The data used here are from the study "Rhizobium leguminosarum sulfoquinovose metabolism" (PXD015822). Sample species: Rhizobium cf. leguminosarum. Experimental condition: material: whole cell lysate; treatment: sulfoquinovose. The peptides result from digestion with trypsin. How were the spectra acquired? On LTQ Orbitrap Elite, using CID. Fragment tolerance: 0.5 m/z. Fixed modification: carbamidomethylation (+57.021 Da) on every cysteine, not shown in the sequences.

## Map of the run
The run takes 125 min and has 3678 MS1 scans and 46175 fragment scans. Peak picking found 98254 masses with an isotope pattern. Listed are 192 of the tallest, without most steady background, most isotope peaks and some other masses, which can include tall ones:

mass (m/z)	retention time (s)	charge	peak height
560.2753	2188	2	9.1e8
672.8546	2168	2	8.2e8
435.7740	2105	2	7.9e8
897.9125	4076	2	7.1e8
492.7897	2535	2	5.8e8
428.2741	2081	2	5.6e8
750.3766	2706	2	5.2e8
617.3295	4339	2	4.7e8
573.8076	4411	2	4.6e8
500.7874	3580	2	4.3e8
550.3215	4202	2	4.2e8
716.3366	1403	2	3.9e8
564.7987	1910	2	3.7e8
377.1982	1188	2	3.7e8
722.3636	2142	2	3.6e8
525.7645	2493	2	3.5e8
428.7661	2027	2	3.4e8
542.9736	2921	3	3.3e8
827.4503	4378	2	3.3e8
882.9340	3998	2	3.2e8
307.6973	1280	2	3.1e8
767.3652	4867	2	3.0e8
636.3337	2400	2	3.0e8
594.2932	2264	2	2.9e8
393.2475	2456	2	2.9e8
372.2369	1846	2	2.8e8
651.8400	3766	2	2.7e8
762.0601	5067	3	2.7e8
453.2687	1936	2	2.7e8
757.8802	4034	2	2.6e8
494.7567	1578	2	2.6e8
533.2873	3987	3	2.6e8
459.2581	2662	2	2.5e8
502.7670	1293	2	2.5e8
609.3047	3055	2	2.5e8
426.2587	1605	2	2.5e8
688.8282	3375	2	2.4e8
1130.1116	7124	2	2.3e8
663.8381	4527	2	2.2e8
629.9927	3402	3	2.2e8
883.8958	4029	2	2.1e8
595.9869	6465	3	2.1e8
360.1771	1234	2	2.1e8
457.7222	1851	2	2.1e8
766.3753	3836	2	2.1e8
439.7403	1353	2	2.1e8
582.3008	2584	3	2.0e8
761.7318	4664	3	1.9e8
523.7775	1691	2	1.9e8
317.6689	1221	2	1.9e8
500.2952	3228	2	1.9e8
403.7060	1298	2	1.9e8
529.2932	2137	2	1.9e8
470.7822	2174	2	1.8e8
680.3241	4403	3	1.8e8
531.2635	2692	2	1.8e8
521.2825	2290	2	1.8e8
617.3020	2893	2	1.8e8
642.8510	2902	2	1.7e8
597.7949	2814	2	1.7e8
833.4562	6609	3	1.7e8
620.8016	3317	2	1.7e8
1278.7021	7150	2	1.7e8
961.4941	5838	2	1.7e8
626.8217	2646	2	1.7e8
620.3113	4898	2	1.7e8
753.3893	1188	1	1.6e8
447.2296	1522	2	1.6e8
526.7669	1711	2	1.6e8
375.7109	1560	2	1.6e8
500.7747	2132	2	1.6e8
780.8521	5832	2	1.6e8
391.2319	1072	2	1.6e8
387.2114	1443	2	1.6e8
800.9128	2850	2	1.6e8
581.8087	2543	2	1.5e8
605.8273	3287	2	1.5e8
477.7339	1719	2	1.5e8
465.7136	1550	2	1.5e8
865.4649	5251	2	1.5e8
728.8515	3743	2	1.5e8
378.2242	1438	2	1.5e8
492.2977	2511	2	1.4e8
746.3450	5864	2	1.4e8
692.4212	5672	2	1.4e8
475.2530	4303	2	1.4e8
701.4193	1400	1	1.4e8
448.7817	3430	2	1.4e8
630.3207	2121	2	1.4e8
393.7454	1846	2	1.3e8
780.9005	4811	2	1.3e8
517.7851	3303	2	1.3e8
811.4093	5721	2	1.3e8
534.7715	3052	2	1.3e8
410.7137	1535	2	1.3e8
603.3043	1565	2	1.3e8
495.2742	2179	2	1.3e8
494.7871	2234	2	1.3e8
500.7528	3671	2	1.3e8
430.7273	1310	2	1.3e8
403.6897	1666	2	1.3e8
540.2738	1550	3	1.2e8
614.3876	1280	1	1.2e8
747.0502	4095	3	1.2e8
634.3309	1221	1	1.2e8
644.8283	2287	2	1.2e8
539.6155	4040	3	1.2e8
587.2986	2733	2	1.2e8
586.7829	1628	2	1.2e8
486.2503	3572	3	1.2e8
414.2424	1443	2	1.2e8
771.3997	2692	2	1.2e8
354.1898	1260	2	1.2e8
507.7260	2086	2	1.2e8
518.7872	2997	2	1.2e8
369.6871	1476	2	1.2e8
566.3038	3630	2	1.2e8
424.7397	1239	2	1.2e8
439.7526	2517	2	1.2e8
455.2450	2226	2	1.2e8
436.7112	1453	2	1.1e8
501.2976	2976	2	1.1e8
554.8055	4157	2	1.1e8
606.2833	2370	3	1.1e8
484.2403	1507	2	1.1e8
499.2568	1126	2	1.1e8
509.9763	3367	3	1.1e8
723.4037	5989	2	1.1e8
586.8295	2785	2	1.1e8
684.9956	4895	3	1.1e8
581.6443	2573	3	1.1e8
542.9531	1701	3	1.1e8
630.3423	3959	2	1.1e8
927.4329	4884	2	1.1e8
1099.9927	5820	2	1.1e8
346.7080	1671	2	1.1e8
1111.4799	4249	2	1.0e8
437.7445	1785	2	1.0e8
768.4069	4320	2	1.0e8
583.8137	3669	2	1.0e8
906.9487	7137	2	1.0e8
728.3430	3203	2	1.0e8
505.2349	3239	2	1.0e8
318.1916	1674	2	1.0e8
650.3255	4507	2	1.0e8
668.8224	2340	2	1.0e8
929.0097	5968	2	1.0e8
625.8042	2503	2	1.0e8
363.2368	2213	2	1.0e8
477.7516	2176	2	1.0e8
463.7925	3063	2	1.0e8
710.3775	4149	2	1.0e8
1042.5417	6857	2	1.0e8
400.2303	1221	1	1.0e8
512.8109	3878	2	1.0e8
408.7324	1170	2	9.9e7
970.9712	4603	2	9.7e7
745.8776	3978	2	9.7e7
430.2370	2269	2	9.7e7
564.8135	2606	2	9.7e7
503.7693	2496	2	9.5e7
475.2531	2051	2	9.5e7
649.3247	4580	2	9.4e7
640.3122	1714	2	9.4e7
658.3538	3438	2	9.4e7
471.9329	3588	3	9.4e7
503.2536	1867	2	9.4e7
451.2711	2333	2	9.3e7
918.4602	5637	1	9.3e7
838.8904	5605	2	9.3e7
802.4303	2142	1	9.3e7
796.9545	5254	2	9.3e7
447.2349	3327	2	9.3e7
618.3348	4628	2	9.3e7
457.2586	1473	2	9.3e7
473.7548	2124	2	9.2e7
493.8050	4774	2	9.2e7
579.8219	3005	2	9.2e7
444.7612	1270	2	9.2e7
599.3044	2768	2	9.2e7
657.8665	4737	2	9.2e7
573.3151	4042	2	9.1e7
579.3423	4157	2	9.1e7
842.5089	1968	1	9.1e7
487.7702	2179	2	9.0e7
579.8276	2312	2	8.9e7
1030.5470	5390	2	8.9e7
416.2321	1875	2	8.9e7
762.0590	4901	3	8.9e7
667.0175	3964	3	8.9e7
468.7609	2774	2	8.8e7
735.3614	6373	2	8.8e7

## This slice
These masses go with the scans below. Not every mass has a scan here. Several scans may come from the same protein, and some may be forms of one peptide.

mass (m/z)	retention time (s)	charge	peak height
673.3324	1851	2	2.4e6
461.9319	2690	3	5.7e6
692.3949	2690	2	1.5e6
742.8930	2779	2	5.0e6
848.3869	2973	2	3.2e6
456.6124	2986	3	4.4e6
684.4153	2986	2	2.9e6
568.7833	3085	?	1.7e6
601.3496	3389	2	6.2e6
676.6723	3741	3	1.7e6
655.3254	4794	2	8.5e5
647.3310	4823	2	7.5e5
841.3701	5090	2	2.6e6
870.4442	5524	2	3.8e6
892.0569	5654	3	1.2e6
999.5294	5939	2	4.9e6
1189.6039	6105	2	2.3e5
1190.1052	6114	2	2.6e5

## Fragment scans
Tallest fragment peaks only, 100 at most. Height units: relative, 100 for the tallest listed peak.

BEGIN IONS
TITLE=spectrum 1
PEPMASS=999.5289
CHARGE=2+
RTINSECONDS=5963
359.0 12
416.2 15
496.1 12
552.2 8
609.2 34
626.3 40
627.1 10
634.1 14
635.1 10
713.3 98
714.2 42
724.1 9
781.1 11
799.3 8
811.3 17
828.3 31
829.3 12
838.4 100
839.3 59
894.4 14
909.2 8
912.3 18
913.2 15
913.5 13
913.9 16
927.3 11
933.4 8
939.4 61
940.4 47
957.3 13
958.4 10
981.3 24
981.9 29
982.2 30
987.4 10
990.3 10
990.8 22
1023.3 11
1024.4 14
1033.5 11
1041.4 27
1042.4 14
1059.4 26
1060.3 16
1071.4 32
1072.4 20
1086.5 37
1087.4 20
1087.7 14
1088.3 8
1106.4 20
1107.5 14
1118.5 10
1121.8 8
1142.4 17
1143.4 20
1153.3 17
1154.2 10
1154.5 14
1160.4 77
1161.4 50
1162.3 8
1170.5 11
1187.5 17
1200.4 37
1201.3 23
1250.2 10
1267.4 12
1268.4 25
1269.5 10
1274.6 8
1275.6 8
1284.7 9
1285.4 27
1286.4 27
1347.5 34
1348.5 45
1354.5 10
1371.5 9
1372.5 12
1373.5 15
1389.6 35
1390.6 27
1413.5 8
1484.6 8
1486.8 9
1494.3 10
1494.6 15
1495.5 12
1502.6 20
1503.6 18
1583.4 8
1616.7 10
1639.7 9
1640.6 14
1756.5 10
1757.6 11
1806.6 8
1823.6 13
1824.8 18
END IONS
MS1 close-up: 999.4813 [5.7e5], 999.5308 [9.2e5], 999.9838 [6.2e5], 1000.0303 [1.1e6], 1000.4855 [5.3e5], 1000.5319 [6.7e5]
Candidate peptides:
#1 GDPILIDSTFTPDPAVIAR | 0.50
#2 GDPILIDSTFTPDPAVLAR | 0.50
The I/L forms fit the peaks equally well.
Source protein: LysM peptidoglycan-binding domain-containing protein (GR204_28285, A0A6P0BD65, Rhizobium leguminosarum)
Annotation for the first candidate:
359.0 → y3
496.1 → b5
609.2 → b6
626.3 → y6
627.1 → y6 isotope
811.3 → b8
838.4 → y8
839.3 → y8 isotope
894.4 → b9-H2O
912.3 → b9
913.5 → y17^2+
939.4 → y9
940.4 → y9 isotope
990.3 → p-H2O^2+
1041.4 → b10-H2O
1042.4 → b10-H2O isotope
1059.4 → b10
1060.3 → b10 isotope
1086.5 → y10
1087.4 → y10 isotope
1142.4 → b11-H2O
1160.4 → b11
1161.4 → b11 isotope
1170.5 → y11-NH3
1187.5 → y11
1274.6 → y12
1275.6 → y12 isotope
1354.5 → b13-H2O
1372.5 → b13
1389.6 → y13
1390.6 → y13 isotope
1484.6 → y14-H2O
1502.6 → y14
1503.6 → y14 isotope
1639.7 → b16

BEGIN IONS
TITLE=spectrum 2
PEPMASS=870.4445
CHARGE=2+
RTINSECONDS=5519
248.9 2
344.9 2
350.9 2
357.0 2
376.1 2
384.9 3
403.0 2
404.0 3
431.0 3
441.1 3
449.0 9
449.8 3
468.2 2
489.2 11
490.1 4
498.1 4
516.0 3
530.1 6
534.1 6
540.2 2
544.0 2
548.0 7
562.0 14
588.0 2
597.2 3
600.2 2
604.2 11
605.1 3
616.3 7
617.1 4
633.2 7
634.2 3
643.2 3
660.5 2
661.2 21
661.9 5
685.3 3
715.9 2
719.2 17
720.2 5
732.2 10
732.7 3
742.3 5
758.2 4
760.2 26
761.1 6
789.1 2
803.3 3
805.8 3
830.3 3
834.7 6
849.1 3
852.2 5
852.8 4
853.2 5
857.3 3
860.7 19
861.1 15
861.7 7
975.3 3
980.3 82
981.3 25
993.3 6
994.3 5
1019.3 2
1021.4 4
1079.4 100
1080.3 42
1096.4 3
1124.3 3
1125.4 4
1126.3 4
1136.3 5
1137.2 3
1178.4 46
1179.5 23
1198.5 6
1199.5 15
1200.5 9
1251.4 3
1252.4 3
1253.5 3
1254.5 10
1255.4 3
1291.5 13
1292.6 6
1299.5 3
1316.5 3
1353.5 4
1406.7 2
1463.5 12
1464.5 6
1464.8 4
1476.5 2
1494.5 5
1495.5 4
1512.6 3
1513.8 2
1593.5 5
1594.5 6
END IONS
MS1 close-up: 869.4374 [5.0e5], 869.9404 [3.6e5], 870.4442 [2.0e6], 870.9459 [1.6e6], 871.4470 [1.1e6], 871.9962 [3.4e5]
Candidate peptides:
#1 YLGDLVVNFDDSGVVK | 0.50
#2 YLGDIVVNFDDSGVVK | 0.50
The I/L forms fit the peaks equally well.
Source protein: LysM peptidoglycan-binding domain-containing protein (GR204_28285, A0A6P0BD65, Rhizobium leguminosarum)
Annotation for the first candidate:
248.9 → a2
431.0 → b4-H2O
449.0 → b4
489.2 → y5
490.1 → y5 isotope
534.1 → a5
544.0 → b5-H2O
562.0 → b5
604.2 → y6
605.1 → y6 isotope
633.2 → a6
643.2 → b6-H2O
661.2 → b6
719.2 → y7
720.2 → y7 isotope
732.2 → y14^2+ or a7
742.3 → b7-H2O
760.2 → b7
761.1 → b7 isotope
857.3 → b8-NH3
861.1 → p-H2O^2+
980.3 → y9
981.3 → y9 isotope
1021.4 → b9
1079.4 → y10
1080.3 → y10 isotope
1136.3 → b10
1137.2 → b10 isotope
1178.4 → y11
1179.5 → y11 isotope
1251.4 → b11
1291.5 → y12
1292.6 → y12 isotope
1463.5 → y14
1464.5 → y14 isotope
1476.5 → b14-H2O
1494.5 → b14
1495.5 → b14 isotope

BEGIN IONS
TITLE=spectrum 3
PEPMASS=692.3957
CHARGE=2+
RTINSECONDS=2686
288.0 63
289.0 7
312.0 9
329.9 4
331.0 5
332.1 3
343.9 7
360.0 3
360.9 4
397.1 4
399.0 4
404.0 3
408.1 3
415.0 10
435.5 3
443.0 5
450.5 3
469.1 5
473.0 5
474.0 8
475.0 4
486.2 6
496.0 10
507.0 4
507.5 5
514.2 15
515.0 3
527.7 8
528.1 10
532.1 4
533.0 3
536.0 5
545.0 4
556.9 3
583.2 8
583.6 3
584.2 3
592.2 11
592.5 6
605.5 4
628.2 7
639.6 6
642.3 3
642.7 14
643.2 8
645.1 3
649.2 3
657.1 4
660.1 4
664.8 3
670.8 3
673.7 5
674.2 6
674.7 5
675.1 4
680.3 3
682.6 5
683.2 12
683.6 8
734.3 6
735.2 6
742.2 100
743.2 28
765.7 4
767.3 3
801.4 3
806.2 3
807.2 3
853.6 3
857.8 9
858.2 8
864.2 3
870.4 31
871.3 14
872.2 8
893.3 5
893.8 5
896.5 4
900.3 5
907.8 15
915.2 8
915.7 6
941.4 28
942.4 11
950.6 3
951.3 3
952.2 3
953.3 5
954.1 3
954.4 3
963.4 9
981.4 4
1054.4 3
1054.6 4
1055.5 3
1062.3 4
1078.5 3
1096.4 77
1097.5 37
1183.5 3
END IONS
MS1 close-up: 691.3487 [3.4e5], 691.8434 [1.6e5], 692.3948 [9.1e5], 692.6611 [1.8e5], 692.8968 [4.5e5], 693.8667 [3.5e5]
Candidate peptides:
#1 VTELAKPIEDLR | 0.99
Source protein: a variant or close relative of LysM peptidoglycan-binding domain-containing protein (GR204_28285, A0A6P0BD65, Rhizobium leguminosarum)
Annotation:
288.0 → y2
312.0 → b3-H2O
329.9 → b3
415.0 → a4
443.0 → b4
486.2 → a5
496.0 → b5-H2O
514.2 → b5
515.0 → b5 isotope
528.1 → y9^2+
532.1 → y4
592.2 → y10^2+
628.2 → y5-NH3
642.3 → b6
642.7 → y11^2+
683.2 → p-H2O^2+
742.2 → y6
743.2 → y6 isotope
870.4 → y7
871.3 → y7 isotope
941.4 → y8
942.4 → y8 isotope
963.4 → b9-H2O
981.4 → b9
1054.6 → y9
1078.5 → b10-H2O
1096.4 → b10
1097.5 → b10 isotope
1183.5 → y10

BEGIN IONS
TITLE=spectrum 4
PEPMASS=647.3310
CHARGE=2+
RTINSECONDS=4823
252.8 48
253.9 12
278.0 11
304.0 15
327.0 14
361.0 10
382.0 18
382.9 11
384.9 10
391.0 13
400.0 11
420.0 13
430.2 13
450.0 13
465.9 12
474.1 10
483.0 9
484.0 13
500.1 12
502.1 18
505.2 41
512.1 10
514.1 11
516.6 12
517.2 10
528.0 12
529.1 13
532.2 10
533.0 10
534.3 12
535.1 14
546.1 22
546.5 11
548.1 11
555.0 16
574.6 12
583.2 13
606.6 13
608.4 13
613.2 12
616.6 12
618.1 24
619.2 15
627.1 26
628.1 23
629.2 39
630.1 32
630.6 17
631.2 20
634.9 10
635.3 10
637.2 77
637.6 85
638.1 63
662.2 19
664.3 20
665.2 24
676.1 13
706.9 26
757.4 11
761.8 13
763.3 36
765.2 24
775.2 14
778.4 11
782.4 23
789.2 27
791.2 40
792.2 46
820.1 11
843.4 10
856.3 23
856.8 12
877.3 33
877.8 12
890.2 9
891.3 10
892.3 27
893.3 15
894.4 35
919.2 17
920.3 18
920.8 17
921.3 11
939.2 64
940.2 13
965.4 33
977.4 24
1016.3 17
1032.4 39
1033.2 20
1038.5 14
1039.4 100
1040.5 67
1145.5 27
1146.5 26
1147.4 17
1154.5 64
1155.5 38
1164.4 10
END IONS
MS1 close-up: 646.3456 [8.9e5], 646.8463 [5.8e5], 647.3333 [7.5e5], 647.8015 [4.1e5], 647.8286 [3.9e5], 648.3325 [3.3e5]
Candidate peptides:
#1 GAAEAEFLNLMK | 0.99
Source protein: LysM peptidoglycan-binding domain-containing protein (GR204_28285, A0A6P0BD65, Rhizobium leguminosarum)
Annotation:
278.0 → y2
382.0 → b5-H2O
391.0 → y3
400.0 → b5
505.2 → y4
529.1 → b6
618.1 → y5
676.1 → b7
765.2 → y6
789.2 → b8
894.4 → y7
965.4 → y8
1016.3 → b10

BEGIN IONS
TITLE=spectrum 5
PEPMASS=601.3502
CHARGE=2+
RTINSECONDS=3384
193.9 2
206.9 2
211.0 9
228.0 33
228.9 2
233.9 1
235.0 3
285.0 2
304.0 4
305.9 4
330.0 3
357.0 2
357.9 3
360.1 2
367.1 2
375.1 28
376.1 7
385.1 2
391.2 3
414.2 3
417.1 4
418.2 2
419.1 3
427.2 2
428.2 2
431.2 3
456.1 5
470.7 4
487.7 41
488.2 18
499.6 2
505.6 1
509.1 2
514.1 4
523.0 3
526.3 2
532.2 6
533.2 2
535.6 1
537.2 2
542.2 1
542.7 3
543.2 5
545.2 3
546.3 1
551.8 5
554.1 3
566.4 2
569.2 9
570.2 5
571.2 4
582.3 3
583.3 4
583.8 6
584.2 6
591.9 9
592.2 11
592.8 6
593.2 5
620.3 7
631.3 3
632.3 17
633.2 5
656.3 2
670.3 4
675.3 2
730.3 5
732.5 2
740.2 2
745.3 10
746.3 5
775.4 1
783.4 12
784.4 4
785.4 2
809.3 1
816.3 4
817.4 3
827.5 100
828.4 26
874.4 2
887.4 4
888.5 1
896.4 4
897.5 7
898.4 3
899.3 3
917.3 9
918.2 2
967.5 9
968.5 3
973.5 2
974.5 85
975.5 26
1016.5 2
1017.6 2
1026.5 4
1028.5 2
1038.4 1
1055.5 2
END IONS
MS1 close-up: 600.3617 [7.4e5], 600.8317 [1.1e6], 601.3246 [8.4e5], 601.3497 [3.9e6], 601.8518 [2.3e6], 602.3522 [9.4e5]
Candidate peptides:
#1 VQFPVVTANVK | 0.99
Source protein: LysM peptidoglycan-binding domain-containing protein (GR204_28285, A0A6P0BD65, Rhizobium leguminosarum)
Annotation:
211.0 → b2-NH3
228.0 → b2
375.1 → b3
376.1 → b3 isotope
431.2 → y4
487.7 → y9^2+
532.2 → y5
533.2 → y5 isotope
592.2 → p-H2O^2+
631.3 → y6
670.3 → b6
730.3 → y7
827.5 → y8
828.4 → y8 isotope
974.5 → y9
975.5 → y9 isotope

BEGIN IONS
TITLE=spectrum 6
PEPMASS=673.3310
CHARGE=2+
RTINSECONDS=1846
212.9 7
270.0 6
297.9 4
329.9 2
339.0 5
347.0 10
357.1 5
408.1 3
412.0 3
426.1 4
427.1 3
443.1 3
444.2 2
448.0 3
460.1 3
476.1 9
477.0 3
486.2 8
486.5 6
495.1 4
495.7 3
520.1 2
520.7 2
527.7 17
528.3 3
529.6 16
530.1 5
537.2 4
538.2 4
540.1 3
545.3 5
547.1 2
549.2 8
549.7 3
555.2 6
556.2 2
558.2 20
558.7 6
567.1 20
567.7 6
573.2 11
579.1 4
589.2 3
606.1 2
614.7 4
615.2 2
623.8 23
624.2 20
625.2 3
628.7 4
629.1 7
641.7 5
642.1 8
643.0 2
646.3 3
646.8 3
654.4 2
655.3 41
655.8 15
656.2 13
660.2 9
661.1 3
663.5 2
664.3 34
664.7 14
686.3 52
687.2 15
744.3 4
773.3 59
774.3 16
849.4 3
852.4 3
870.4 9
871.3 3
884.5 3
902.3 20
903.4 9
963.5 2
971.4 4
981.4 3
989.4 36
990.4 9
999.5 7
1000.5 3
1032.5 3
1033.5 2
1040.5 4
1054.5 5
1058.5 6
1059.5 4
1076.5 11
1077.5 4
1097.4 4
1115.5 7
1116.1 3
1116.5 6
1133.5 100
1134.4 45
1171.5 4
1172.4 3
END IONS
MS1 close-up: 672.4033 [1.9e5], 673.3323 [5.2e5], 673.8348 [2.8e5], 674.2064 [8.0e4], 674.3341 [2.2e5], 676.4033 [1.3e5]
Candidate peptides:
#1 VIGSSESPIEGDR | 0.99
Source protein: LysM peptidoglycan-binding domain-containing protein (GR204_28285, A0A6P0BD65, Rhizobium leguminosarum)
Annotation:
347.0 → y3
357.1 → b4
426.1 → b5-H2O
476.1 → y4
477.0 → y4 isotope
545.3 → a6
555.2 → b6-H2O
556.2 → b6-H2O isotope
558.2 → y11-H2O^2+
567.1 → y11^2+
573.2 → b6
589.2 → y5
623.8 → y12^2+
660.2 → b7
661.1 → b7 isotope
664.3 → p-H2O^2+
686.3 → y6
687.2 → y6 isotope
773.3 → y7
774.3 → y7 isotope
852.4 → b9-H2O
870.4 → b9
871.3 → b9 isotope
902.3 → y8
903.4 → y8 isotope
981.4 → b10-H2O
989.4 → y9
990.4 → y9 isotope
999.5 → b10
1000.5 → b10 isotope
1058.5 → y10-H2O
1076.5 → y10
1077.5 → y10 isotope
1115.5 → y11-H2O
1133.5 → y11
1134.4 → y11 isotope
1171.5 → b12
1172.4 → b12 isotope

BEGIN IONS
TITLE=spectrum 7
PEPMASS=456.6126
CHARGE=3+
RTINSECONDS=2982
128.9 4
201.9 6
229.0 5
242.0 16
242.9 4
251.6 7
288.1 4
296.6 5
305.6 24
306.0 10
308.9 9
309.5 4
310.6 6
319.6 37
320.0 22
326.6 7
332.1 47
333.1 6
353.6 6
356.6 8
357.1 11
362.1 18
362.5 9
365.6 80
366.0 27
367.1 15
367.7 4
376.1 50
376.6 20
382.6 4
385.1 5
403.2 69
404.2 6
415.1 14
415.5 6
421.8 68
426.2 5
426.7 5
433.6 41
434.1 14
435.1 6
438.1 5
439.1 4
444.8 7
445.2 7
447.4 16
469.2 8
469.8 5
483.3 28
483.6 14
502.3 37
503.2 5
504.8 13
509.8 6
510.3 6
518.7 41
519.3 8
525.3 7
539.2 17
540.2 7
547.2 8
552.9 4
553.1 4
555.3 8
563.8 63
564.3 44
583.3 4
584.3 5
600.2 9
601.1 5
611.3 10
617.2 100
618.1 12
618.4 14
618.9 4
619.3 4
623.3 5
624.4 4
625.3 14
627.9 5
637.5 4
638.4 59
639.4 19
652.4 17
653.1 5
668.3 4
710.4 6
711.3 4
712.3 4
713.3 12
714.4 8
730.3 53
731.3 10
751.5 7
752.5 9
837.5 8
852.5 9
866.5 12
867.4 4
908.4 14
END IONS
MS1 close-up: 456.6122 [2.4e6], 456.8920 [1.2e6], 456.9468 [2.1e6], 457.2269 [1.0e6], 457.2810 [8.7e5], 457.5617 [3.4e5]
Candidate peptides:
#1 IKPSLVLDVAGQK | 0.99
Source protein: LysM peptidoglycan-binding domain-containing protein (GR204_28285, A0A6P0BD65, Rhizobium leguminosarum)
Annotation:
242.0 → b2
308.9 → y6^2+
319.6 → b6^2+
332.1 → y3
365.6 → y7^2+
376.1 → b7^2+
385.1 → y4-H2O
403.2 → y4
404.2 → y4 isotope
415.1 → y8^2+
426.2 → b4
433.6 → b8^2+
483.3 → b9^2+
502.3 → y5
503.2 → y5 isotope
518.7 → b10^2+
539.2 → b5
540.2 → b5 isotope
547.2 → b11^2+
563.8 → y11^2+
600.2 → y6-NH3
611.3 → b12^2+
617.2 → y6
618.1 → y6 isotope
627.9 → y12^2+
638.4 → b6
639.4 → b6 isotope
713.3 → y7-NH3
730.3 → y7
731.3 → y7 isotope
751.5 → b7
866.5 → b8
867.4 → b8 isotope

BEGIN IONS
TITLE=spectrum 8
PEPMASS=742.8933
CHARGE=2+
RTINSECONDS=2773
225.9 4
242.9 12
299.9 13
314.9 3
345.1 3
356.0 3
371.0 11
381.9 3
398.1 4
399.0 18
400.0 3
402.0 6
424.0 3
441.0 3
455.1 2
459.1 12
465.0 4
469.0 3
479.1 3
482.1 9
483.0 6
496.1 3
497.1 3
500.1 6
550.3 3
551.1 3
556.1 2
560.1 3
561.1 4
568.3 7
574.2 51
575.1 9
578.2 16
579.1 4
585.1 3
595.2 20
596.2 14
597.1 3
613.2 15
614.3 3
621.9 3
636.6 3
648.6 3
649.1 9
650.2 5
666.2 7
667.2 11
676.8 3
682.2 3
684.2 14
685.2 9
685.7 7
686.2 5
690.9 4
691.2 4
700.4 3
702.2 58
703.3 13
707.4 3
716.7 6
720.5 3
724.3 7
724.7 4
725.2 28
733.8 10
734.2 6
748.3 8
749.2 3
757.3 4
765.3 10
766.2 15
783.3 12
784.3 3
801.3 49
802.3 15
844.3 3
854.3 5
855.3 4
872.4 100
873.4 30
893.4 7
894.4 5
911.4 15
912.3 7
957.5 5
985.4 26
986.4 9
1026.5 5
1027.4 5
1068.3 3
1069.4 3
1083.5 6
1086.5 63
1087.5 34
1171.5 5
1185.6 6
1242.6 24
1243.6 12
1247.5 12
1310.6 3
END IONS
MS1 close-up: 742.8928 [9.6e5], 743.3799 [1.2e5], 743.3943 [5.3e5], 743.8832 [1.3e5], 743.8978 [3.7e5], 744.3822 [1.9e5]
Candidate peptides:
#1 NQGVTIAVQN[Deamidated]GGGLR | 0.99
Source protein: LysM peptidoglycan-binding domain-containing protein (GR204_28285, A0A6P0BD65, Rhizobium leguminosarum)
Annotation:
225.9 → b2-NH3
242.9 → b2
299.9 → b3
345.1 → y3
371.0 → a4
399.0 → b4
400.0 → b4 isotope
459.1 → y5
482.1 → b5-H2O
500.1 → b5
556.1 → y6-H2O
574.2 → y6
575.1 → y6 isotope
585.1 → a6
595.2 → b6-H2O
613.2 → b6
614.3 → b6 isotope
666.2 → b7-H2O
667.2 → b7-NH3
684.2 → b7
685.7 → y14^2+
702.2 → y7
703.3 → y7 isotope
733.8 → p-H2O^2+
765.3 → b8-H2O
766.2 → b8-NH3
783.3 → b8
801.3 → y8
802.3 → y8 isotope
872.4 → y9
873.4 → y9 isotope
893.4 → b9-H2O
911.4 → b9
912.3 → b9 isotope
985.4 → y10
986.4 → y10 isotope
1026.5 → b10
1069.4 → y11-NH3
1083.5 → b11
1086.5 → y11
1087.5 → y11 isotope
1185.6 → y12
1242.6 → y13
1243.6 → y13 isotope
1310.6 → b14

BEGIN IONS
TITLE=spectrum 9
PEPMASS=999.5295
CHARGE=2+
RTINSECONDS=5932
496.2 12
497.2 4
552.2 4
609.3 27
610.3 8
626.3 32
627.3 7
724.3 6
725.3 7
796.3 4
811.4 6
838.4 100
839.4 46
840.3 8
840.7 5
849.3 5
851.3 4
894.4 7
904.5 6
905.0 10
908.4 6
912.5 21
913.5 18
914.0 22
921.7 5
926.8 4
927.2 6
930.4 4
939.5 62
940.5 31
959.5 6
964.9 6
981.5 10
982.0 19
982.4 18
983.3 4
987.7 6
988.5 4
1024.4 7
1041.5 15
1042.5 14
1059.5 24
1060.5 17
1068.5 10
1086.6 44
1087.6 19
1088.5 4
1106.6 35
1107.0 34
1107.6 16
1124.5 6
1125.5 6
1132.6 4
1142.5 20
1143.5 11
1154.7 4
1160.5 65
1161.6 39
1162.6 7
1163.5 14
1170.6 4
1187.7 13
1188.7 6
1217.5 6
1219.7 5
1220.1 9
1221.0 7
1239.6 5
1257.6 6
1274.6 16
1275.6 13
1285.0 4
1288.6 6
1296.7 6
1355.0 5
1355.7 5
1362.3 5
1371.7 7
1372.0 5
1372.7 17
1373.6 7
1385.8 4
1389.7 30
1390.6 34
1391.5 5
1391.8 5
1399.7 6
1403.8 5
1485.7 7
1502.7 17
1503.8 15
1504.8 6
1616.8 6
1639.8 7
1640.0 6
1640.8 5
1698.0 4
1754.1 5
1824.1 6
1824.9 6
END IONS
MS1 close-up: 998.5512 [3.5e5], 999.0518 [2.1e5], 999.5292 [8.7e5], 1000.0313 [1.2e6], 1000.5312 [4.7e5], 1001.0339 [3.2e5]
Candidate peptides:
#1 GDPILIDSTFTPDPAVIAR | 0.50
#2 GDPILIDSTFTPDPAVLAR | 0.50
The I/L forms fit the peaks equally well.
Source protein: LysM peptidoglycan-binding domain-containing protein (GR204_28285, A0A6P0BD65, Rhizobium leguminosarum)
Annotation for the first candidate:
496.2 → b5
497.2 → b5 isotope
609.3 → b6
610.3 → b6 isotope
626.3 → y6
627.3 → y6 isotope
811.4 → b8
838.4 → y8
839.4 → y8 isotope
894.4 → b9-H2O
912.5 → b9
914.0 → y17^2+
939.5 → y9
940.5 → y9 isotope
1041.5 → b10-H2O
1059.5 → b10
1060.5 → b10 isotope
1068.5 → y10-H2O
1086.6 → y10
1087.6 → y10 isotope
1142.5 → b11-H2O
1143.5 → b11-H2O isotope
1160.5 → b11
1161.6 → b11 isotope
1170.6 → y11-NH3
1187.7 → y11
1188.7 → y11 isotope
1239.6 → b12-H2O
1274.6 → y12
1275.6 → y12 isotope
1371.7 → y13-H2O
1372.7 → b13
1373.6 → b13 isotope
1389.7 → y13
1485.7 → y14-NH3
1502.7 → y14
1503.8 → y14 isotope
1639.8 → b16

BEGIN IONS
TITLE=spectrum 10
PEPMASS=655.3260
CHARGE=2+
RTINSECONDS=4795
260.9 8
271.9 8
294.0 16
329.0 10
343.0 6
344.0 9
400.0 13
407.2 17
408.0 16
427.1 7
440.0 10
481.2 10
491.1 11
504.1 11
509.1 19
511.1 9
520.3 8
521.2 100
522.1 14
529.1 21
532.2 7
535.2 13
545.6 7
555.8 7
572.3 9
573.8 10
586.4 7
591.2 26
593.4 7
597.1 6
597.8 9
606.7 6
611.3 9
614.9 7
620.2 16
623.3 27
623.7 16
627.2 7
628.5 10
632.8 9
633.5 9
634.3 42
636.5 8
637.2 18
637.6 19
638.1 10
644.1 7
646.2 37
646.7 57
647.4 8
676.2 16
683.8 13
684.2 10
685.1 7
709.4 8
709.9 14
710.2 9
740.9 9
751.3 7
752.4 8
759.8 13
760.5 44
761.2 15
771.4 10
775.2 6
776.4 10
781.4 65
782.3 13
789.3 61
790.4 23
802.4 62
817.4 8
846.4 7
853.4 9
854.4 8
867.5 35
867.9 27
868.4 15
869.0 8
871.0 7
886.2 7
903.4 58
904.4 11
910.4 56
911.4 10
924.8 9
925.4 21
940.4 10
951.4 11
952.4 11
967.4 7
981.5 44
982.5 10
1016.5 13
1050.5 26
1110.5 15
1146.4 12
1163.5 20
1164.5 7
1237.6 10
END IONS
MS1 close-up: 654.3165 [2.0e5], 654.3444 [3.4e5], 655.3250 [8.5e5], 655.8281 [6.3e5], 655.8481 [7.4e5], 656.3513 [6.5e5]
Compared with scan 4, the neutral mass is about 15.99 Da heavier. Recurring here: scan 4's b5, b7, b8 and b10. Moved by the same mass: scan 4's y2 to 294.0, y3 to 407.2, y4 to 521.2, y5 to 634.3, y6 to 781.4.
Candidate peptides:
#1 GAAEAEFLNLM[Oxidation]K | 0.99
Source protein: LysM peptidoglycan-binding domain-containing protein (GR204_28285, A0A6P0BD65, Rhizobium leguminosarum)
Annotation:
294.0 → y2
329.0 → b4
400.0 → b5
407.2 → y3
511.1 → b6-H2O
521.2 → y4
522.1 → y4 isotope
555.8 → y9^2+
591.2 → y10^2+
634.3 → y5
646.7 → p-H2O^2+
676.2 → b7
771.4 → b8-H2O
781.4 → y6
782.3 → y6 isotope
789.3 → b8
790.4 → b8 isotope
903.4 → b9
904.4 → b9 isotope
910.4 → y7
911.4 → y7 isotope
981.5 → y8
982.5 → y8 isotope
1016.5 → b10
1110.5 → y9
1163.5 → b11

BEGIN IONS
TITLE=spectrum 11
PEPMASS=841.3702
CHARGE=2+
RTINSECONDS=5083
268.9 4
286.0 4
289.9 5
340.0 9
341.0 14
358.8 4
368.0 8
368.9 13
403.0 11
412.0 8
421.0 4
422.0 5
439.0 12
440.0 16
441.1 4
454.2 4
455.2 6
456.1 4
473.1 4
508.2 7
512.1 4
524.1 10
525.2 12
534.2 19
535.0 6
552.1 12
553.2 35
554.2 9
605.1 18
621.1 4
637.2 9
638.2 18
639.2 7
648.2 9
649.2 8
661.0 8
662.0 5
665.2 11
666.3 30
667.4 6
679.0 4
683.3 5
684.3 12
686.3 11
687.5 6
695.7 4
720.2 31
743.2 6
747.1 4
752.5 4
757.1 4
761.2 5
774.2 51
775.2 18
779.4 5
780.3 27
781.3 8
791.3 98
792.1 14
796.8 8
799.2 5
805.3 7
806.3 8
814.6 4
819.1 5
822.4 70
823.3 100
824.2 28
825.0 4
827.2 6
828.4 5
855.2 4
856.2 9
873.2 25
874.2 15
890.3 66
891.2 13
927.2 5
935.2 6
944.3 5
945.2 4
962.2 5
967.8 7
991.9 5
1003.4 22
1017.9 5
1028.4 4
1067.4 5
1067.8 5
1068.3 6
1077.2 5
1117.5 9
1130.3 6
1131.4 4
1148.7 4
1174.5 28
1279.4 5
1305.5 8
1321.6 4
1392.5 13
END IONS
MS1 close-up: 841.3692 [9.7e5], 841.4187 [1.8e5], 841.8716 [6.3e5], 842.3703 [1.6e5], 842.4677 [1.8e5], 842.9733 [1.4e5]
Candidate peptides:
#1 ECSMGNLVADAMLDR | 0.99
Source protein: LysM peptidoglycan-binding domain-containing protein (GR204_28285, A0A6P0BD65, Rhizobium leguminosarum)
Annotation:
403.0 → y3
508.2 → b4
534.2 → y4
535.0 → y4 isotope
605.1 → y5
661.0 → b6-H2O
679.0 → b6
720.2 → y6
774.2 → b7-H2O or y7-NH3
791.3 → y7
873.2 → b8-H2O
890.3 → y8
944.3 → b9-H2O
962.2 → b9
1003.4 → y9
1077.2 → b10
1117.5 → y10
1130.3 → b11-H2O
1174.5 → y11
1279.4 → b12
1305.5 → y12
1392.5 → y13 or b13

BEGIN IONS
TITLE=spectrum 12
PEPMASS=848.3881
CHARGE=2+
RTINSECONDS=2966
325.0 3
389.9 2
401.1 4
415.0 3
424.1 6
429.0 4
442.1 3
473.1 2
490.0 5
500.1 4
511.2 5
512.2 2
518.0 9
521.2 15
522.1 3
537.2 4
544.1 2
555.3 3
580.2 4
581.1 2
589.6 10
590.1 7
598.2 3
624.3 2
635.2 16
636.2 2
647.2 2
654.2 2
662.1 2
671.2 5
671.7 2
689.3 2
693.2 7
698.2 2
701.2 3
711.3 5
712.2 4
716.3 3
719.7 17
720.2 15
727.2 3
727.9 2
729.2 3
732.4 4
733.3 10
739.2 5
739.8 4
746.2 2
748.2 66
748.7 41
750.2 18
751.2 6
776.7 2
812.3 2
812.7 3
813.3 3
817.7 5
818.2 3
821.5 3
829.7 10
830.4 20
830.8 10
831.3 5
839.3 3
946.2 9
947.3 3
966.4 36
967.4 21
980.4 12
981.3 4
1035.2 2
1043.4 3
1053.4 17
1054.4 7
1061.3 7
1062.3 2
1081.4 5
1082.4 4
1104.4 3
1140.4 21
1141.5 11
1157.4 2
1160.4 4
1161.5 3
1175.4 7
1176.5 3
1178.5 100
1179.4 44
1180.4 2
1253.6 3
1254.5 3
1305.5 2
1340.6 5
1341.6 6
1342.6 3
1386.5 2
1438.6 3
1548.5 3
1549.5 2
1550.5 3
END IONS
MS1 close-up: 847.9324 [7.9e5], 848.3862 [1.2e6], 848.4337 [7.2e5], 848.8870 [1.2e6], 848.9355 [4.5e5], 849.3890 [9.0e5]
Candidate peptides:
#1 AEGPYPTMVDNPGGYK | 0.99
Source protein: LysM peptidoglycan-binding domain-containing protein (GR204_28285, A0A6P0BD65, Rhizobium leguminosarum)
Annotation:
424.1 → y4
490.0 → a5
500.1 → b5-H2O
518.0 → b5
521.2 → y5
522.1 → y5 isotope
589.6 → y11^2+
635.2 → y6
636.2 → y6 isotope
671.2 → y12^2+
698.2 → b7-H2O
716.3 → b7
719.7 → y13^2+
748.2 → y14^2+
750.2 → y7
751.2 → y7 isotope
946.2 → b9
947.3 → b9 isotope
980.4 → y9
981.3 → y9 isotope
1043.4 → b10-H2O
1061.3 → b10
1062.3 → b10 isotope
1081.4 → y10
1157.4 → b11-H2O
1160.4 → y11-H2O
1175.4 → b11
1176.5 → b11 isotope
1178.5 → y11
1179.4 → y11 isotope
1254.5 → b12-H2O
1341.6 → y12
1342.6 → y12 isotope
1386.5 → b14
1438.6 → y13

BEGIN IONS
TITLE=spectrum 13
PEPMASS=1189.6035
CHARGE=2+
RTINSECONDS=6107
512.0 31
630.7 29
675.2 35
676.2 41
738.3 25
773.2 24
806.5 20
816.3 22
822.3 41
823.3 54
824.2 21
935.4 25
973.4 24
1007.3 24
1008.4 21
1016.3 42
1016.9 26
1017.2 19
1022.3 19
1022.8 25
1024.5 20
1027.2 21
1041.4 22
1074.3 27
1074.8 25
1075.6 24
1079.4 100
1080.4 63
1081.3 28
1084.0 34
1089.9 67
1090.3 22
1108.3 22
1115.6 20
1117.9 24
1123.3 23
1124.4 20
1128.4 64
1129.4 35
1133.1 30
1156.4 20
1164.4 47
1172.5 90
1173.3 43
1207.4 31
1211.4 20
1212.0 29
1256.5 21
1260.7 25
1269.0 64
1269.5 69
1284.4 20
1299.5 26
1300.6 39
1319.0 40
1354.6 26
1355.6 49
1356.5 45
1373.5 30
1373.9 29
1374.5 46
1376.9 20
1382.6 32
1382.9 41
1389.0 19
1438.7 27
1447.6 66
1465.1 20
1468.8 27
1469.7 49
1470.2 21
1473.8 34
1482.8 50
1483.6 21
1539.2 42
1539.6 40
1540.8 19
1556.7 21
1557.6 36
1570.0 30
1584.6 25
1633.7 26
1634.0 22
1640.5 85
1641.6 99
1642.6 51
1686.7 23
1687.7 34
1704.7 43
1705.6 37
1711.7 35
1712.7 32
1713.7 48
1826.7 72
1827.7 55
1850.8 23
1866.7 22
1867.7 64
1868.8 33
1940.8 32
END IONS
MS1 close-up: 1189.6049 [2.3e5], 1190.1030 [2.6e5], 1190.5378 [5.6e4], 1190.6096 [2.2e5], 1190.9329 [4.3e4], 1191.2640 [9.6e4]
Candidate peptides:
#1 NIVLLNAGDNFQGSLFYTTYK | 0.85
#2 anything else | 0.15
Annotation:
512.0 → y4
675.2 → y5
738.3 → b7
822.3 → y6
935.4 → y7
1007.3 → b10-NH3
1022.3 → y8
1024.5 → b10
1079.4 → y9
1080.4 → y9 isotope
1207.4 → y10
1299.5 → b12
1354.6 → y11
1468.8 → y12
1556.7 → b15
1640.5 → y14
1641.6 → y14 isotope
1686.7 → b16-NH3
1711.7 → y15
1712.7 → y15 isotope
1866.7 → b17

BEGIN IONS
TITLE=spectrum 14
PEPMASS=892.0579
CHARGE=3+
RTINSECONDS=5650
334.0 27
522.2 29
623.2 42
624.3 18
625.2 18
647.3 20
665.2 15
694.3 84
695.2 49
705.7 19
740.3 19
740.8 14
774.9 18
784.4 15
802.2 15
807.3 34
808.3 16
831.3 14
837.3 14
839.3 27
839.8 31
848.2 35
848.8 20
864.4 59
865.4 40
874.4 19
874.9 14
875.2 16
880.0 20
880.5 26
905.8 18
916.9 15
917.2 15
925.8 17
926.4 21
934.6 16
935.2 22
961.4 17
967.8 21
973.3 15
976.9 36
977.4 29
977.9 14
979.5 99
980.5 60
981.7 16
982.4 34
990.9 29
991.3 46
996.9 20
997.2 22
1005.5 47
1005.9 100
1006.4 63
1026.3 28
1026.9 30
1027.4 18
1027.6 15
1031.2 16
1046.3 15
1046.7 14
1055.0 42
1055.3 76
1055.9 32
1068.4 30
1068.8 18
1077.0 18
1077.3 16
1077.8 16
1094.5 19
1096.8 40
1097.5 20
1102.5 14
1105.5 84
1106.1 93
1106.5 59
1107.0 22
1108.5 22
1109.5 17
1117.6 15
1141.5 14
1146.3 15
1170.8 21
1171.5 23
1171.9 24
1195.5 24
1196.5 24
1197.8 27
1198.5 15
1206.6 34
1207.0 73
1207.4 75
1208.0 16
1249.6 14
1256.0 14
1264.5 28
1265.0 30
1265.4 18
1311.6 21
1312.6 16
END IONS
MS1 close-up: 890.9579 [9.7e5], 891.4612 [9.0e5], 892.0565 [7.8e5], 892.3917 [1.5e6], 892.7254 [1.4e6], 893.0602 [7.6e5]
Candidate peptides:
#1 FDAMTVGNHEFDDSEDGLATFLDK | 0.99
Source protein: LysM peptidoglycan-binding domain-containing protein (GR204_28285, A0A6P0BD65, Rhizobium leguminosarum)
Annotation:
334.0 → b3
522.2 → y4
623.2 → y5
624.3 → y5 isotope
625.2 → b11^2+
665.2 → b6
694.3 → y6
695.2 → y6 isotope
740.3 → b13^2+
807.3 → y7
808.3 → y7 isotope
848.2 → b15^2+
864.4 → y8
865.4 → y8 isotope
905.8 → b16^2+
934.6 → b17^2+
961.4 → y9-H2O
973.3 → b9
976.9 → y17^2+
979.5 → y9
980.5 → y9 isotope
991.3 → b18^2+
1005.9 → y18^2+
1026.3 → b19^2+
1055.3 → y19^2+
1077.0 → b20^2+
1102.5 → b10
1105.5 → y20^2+
1108.5 → y10
1109.5 → y10 isotope
1195.5 → y11
1206.6 → y22^2+
1207.4 → b22^2+
1265.0 → b23^2+

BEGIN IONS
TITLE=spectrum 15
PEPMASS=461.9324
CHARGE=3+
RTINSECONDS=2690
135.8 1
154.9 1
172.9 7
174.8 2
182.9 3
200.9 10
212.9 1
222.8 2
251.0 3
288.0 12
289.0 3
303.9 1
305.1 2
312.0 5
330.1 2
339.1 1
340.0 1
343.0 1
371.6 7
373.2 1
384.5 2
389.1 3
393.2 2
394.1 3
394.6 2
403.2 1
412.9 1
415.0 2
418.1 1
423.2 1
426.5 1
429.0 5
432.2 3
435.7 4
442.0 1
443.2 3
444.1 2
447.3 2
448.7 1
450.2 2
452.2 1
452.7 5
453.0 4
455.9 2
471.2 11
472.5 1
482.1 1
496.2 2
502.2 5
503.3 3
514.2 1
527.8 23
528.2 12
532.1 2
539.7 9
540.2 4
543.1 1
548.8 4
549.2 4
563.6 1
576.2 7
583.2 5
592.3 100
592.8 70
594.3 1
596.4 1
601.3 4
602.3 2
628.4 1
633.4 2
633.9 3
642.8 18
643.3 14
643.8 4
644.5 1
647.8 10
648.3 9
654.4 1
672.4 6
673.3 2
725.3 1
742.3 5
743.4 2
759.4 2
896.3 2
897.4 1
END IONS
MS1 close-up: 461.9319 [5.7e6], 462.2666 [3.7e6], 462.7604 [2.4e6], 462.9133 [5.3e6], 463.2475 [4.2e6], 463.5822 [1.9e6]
The same neutral mass as scan 3, in a different charge state and at about the same time. Recurring here: scan 3's b4, y2, y6, y9^2+, y10^2+ and y11^2+.
Candidate peptides:
#1 VTELAKPIEDLR | 0.99
Source protein: a variant or close relative of LysM peptidoglycan-binding domain-containing protein (GR204_28285, A0A6P0BD65, Rhizobium leguminosarum)
Annotation:
182.9 → b2-H2O
200.9 → b2
288.0 → y2
312.0 → b3-H2O
371.6 → y6^2+
435.7 → y7^2+
443.2 → b4
471.2 → y8^2+
496.2 → b5-H2O
527.8 → y9^2+
539.7 → b10-H2O^2+
548.8 → b10^2+
592.3 → y10^2+
642.8 → y11^2+
742.3 → y6
743.4 → y6 isotope

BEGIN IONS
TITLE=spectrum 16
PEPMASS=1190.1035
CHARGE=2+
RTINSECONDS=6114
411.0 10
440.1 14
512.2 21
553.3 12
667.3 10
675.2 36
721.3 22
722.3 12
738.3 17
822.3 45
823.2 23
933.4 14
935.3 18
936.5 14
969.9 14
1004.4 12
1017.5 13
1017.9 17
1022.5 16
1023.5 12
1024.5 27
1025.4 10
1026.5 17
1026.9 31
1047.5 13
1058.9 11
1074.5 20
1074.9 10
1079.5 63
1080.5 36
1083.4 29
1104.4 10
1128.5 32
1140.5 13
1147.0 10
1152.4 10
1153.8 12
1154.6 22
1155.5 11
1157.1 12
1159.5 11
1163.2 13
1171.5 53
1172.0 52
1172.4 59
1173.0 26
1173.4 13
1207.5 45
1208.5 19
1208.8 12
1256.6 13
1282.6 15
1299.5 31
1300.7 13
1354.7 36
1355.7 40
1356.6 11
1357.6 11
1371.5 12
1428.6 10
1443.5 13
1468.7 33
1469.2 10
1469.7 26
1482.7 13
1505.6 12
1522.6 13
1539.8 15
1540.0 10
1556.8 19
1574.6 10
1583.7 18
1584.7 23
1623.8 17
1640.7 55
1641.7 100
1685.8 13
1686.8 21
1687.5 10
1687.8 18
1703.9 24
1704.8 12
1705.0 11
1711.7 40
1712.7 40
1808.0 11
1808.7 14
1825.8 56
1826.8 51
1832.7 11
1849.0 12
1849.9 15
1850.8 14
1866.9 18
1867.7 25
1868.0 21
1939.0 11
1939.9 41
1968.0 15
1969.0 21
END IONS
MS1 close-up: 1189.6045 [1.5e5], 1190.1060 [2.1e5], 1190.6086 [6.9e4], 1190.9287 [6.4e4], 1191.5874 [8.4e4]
Candidate peptides:
#1 NVLLLNAGDNFQGSLFYTTYK as its M+1 isotope | 0.80
#2 NIVLLNAGDNFQGSLFYTTYK as its M+1 isotope | 0.20
The fragments do not clearly separate these candidates.
Source protein: LysM peptidoglycan-binding domain-containing protein (GR204_28285, A0A6P0BD65, Rhizobium leguminosarum), if the peptide is right
Annotation for the first candidate:
411.0 → y3
440.1 → b4
512.2 → y4
553.3 → b5
667.3 → b6
675.2 → y5
721.3 → b7-NH3
722.3 → b7-NH3 isotope
738.3 → b7
822.3 → y6
823.2 → y6 isotope
935.3 → y7
969.9 → y17^2+
1004.4 → y8-H2O
1022.5 → y8
1023.5 → y8 isotope
1024.5 → b10
1025.4 → b10 isotope
1026.9 → y18^2+
1079.5 → y9
1080.5 → y9 isotope
1154.6 → b11-NH3
1155.5 → b11-NH3 isotope
1171.5 → b11
1207.5 → y10
1208.5 → y10 isotope
1282.6 → b12-NH3
1299.5 → b12
1300.7 → b12 isotope
1354.7 → y11
1443.5 → b14
1468.7 → y12
1539.8 → b15-NH3
1556.8 → b15
1583.7 → y13
1640.7 → y14
1685.8 → b16-H2O
1686.8 → b16-NH3
1703.9 → b16
1704.8 → b16 isotope
1711.7 → y15
1712.7 → y15 isotope
1825.8 → y16
1826.8 → y16 isotope
1849.9 → b17-NH3
1850.8 → b17-NH3 isotope
1866.9 → b17
1867.7 → b17 isotope
1939.0 → y17
1968.0 → b18
1969.0 → b18 isotope

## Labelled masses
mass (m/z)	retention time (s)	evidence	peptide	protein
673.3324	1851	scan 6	VIGSSESPIEGDR	LysM peptidoglycan-binding domain-containing protein (A0A6P0BD65)
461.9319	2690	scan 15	VTELAKPIEDLR	a variant or close relative of LysM peptidoglycan-binding domain-containing protein (A0A6P0BD65)
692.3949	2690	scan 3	VTELAKPIEDLR	a variant or close relative of LysM peptidoglycan-binding domain-containing protein (A0A6P0BD65)
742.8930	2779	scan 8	NQGVTIAVQN[Deamidated]GGGLR	LysM peptidoglycan-binding domain-containing protein (A0A6P0BD65)
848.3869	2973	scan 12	AEGPYPTMVDNPGGYK	LysM peptidoglycan-binding domain-containing protein (A0A6P0BD65)
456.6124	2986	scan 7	IKPSLVLDVAGQK	LysM peptidoglycan-binding domain-containing protein (A0A6P0BD65)
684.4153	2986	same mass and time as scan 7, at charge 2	IKPSLVLDVAGQK	LysM peptidoglycan-binding domain-containing protein (A0A6P0BD65)
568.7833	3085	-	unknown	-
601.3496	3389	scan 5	VQFPVVTANVK	LysM peptidoglycan-binding domain-containing protein (A0A6P0BD65)
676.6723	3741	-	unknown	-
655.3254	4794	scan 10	GAAEAEFLNLM[Oxidation]K	LysM peptidoglycan-binding domain-containing protein (A0A6P0BD65)
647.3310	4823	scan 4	GAAEAEFLNLMK	LysM peptidoglycan-binding domain-containing protein (A0A6P0BD65)
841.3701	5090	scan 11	ECSMGNLVADAMLDR	LysM peptidoglycan-binding domain-containing protein (A0A6P0BD65)
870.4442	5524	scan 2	YLGDLVVNFDDSGVVK (I or L uncertain)	LysM peptidoglycan-binding domain-containing protein (A0A6P0BD65)
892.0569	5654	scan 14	FDAMTVGNHEFDDSEDGLATFLDK	LysM peptidoglycan-binding domain-containing protein (A0A6P0BD65)
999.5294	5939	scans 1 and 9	GDPILIDSTFTPDPAVIAR (I or L uncertain)	LysM peptidoglycan-binding domain-containing protein (A0A6P0BD65)
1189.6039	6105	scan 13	NIVLLNAGDNFQGSLFYTTYK	-
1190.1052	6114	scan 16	NVLLLNAGDNFQGSLFYTTYK as its M+1 isotope (uncertain)	LysM peptidoglycan-binding domain-containing protein (A0A6P0BD65), if the peptide is right

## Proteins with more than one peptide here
- Scans 1, 2, 3, 4, 5, 6, 7, 8, 9, 10, 11, 12, 14 and 15: 11 peptides of LysM peptidoglycan-binding domain-containing protein (GR204_28285, A0A6P0BD65, Rhizobium leguminosarum) or of its close relatives. Scan 16 may belong here too.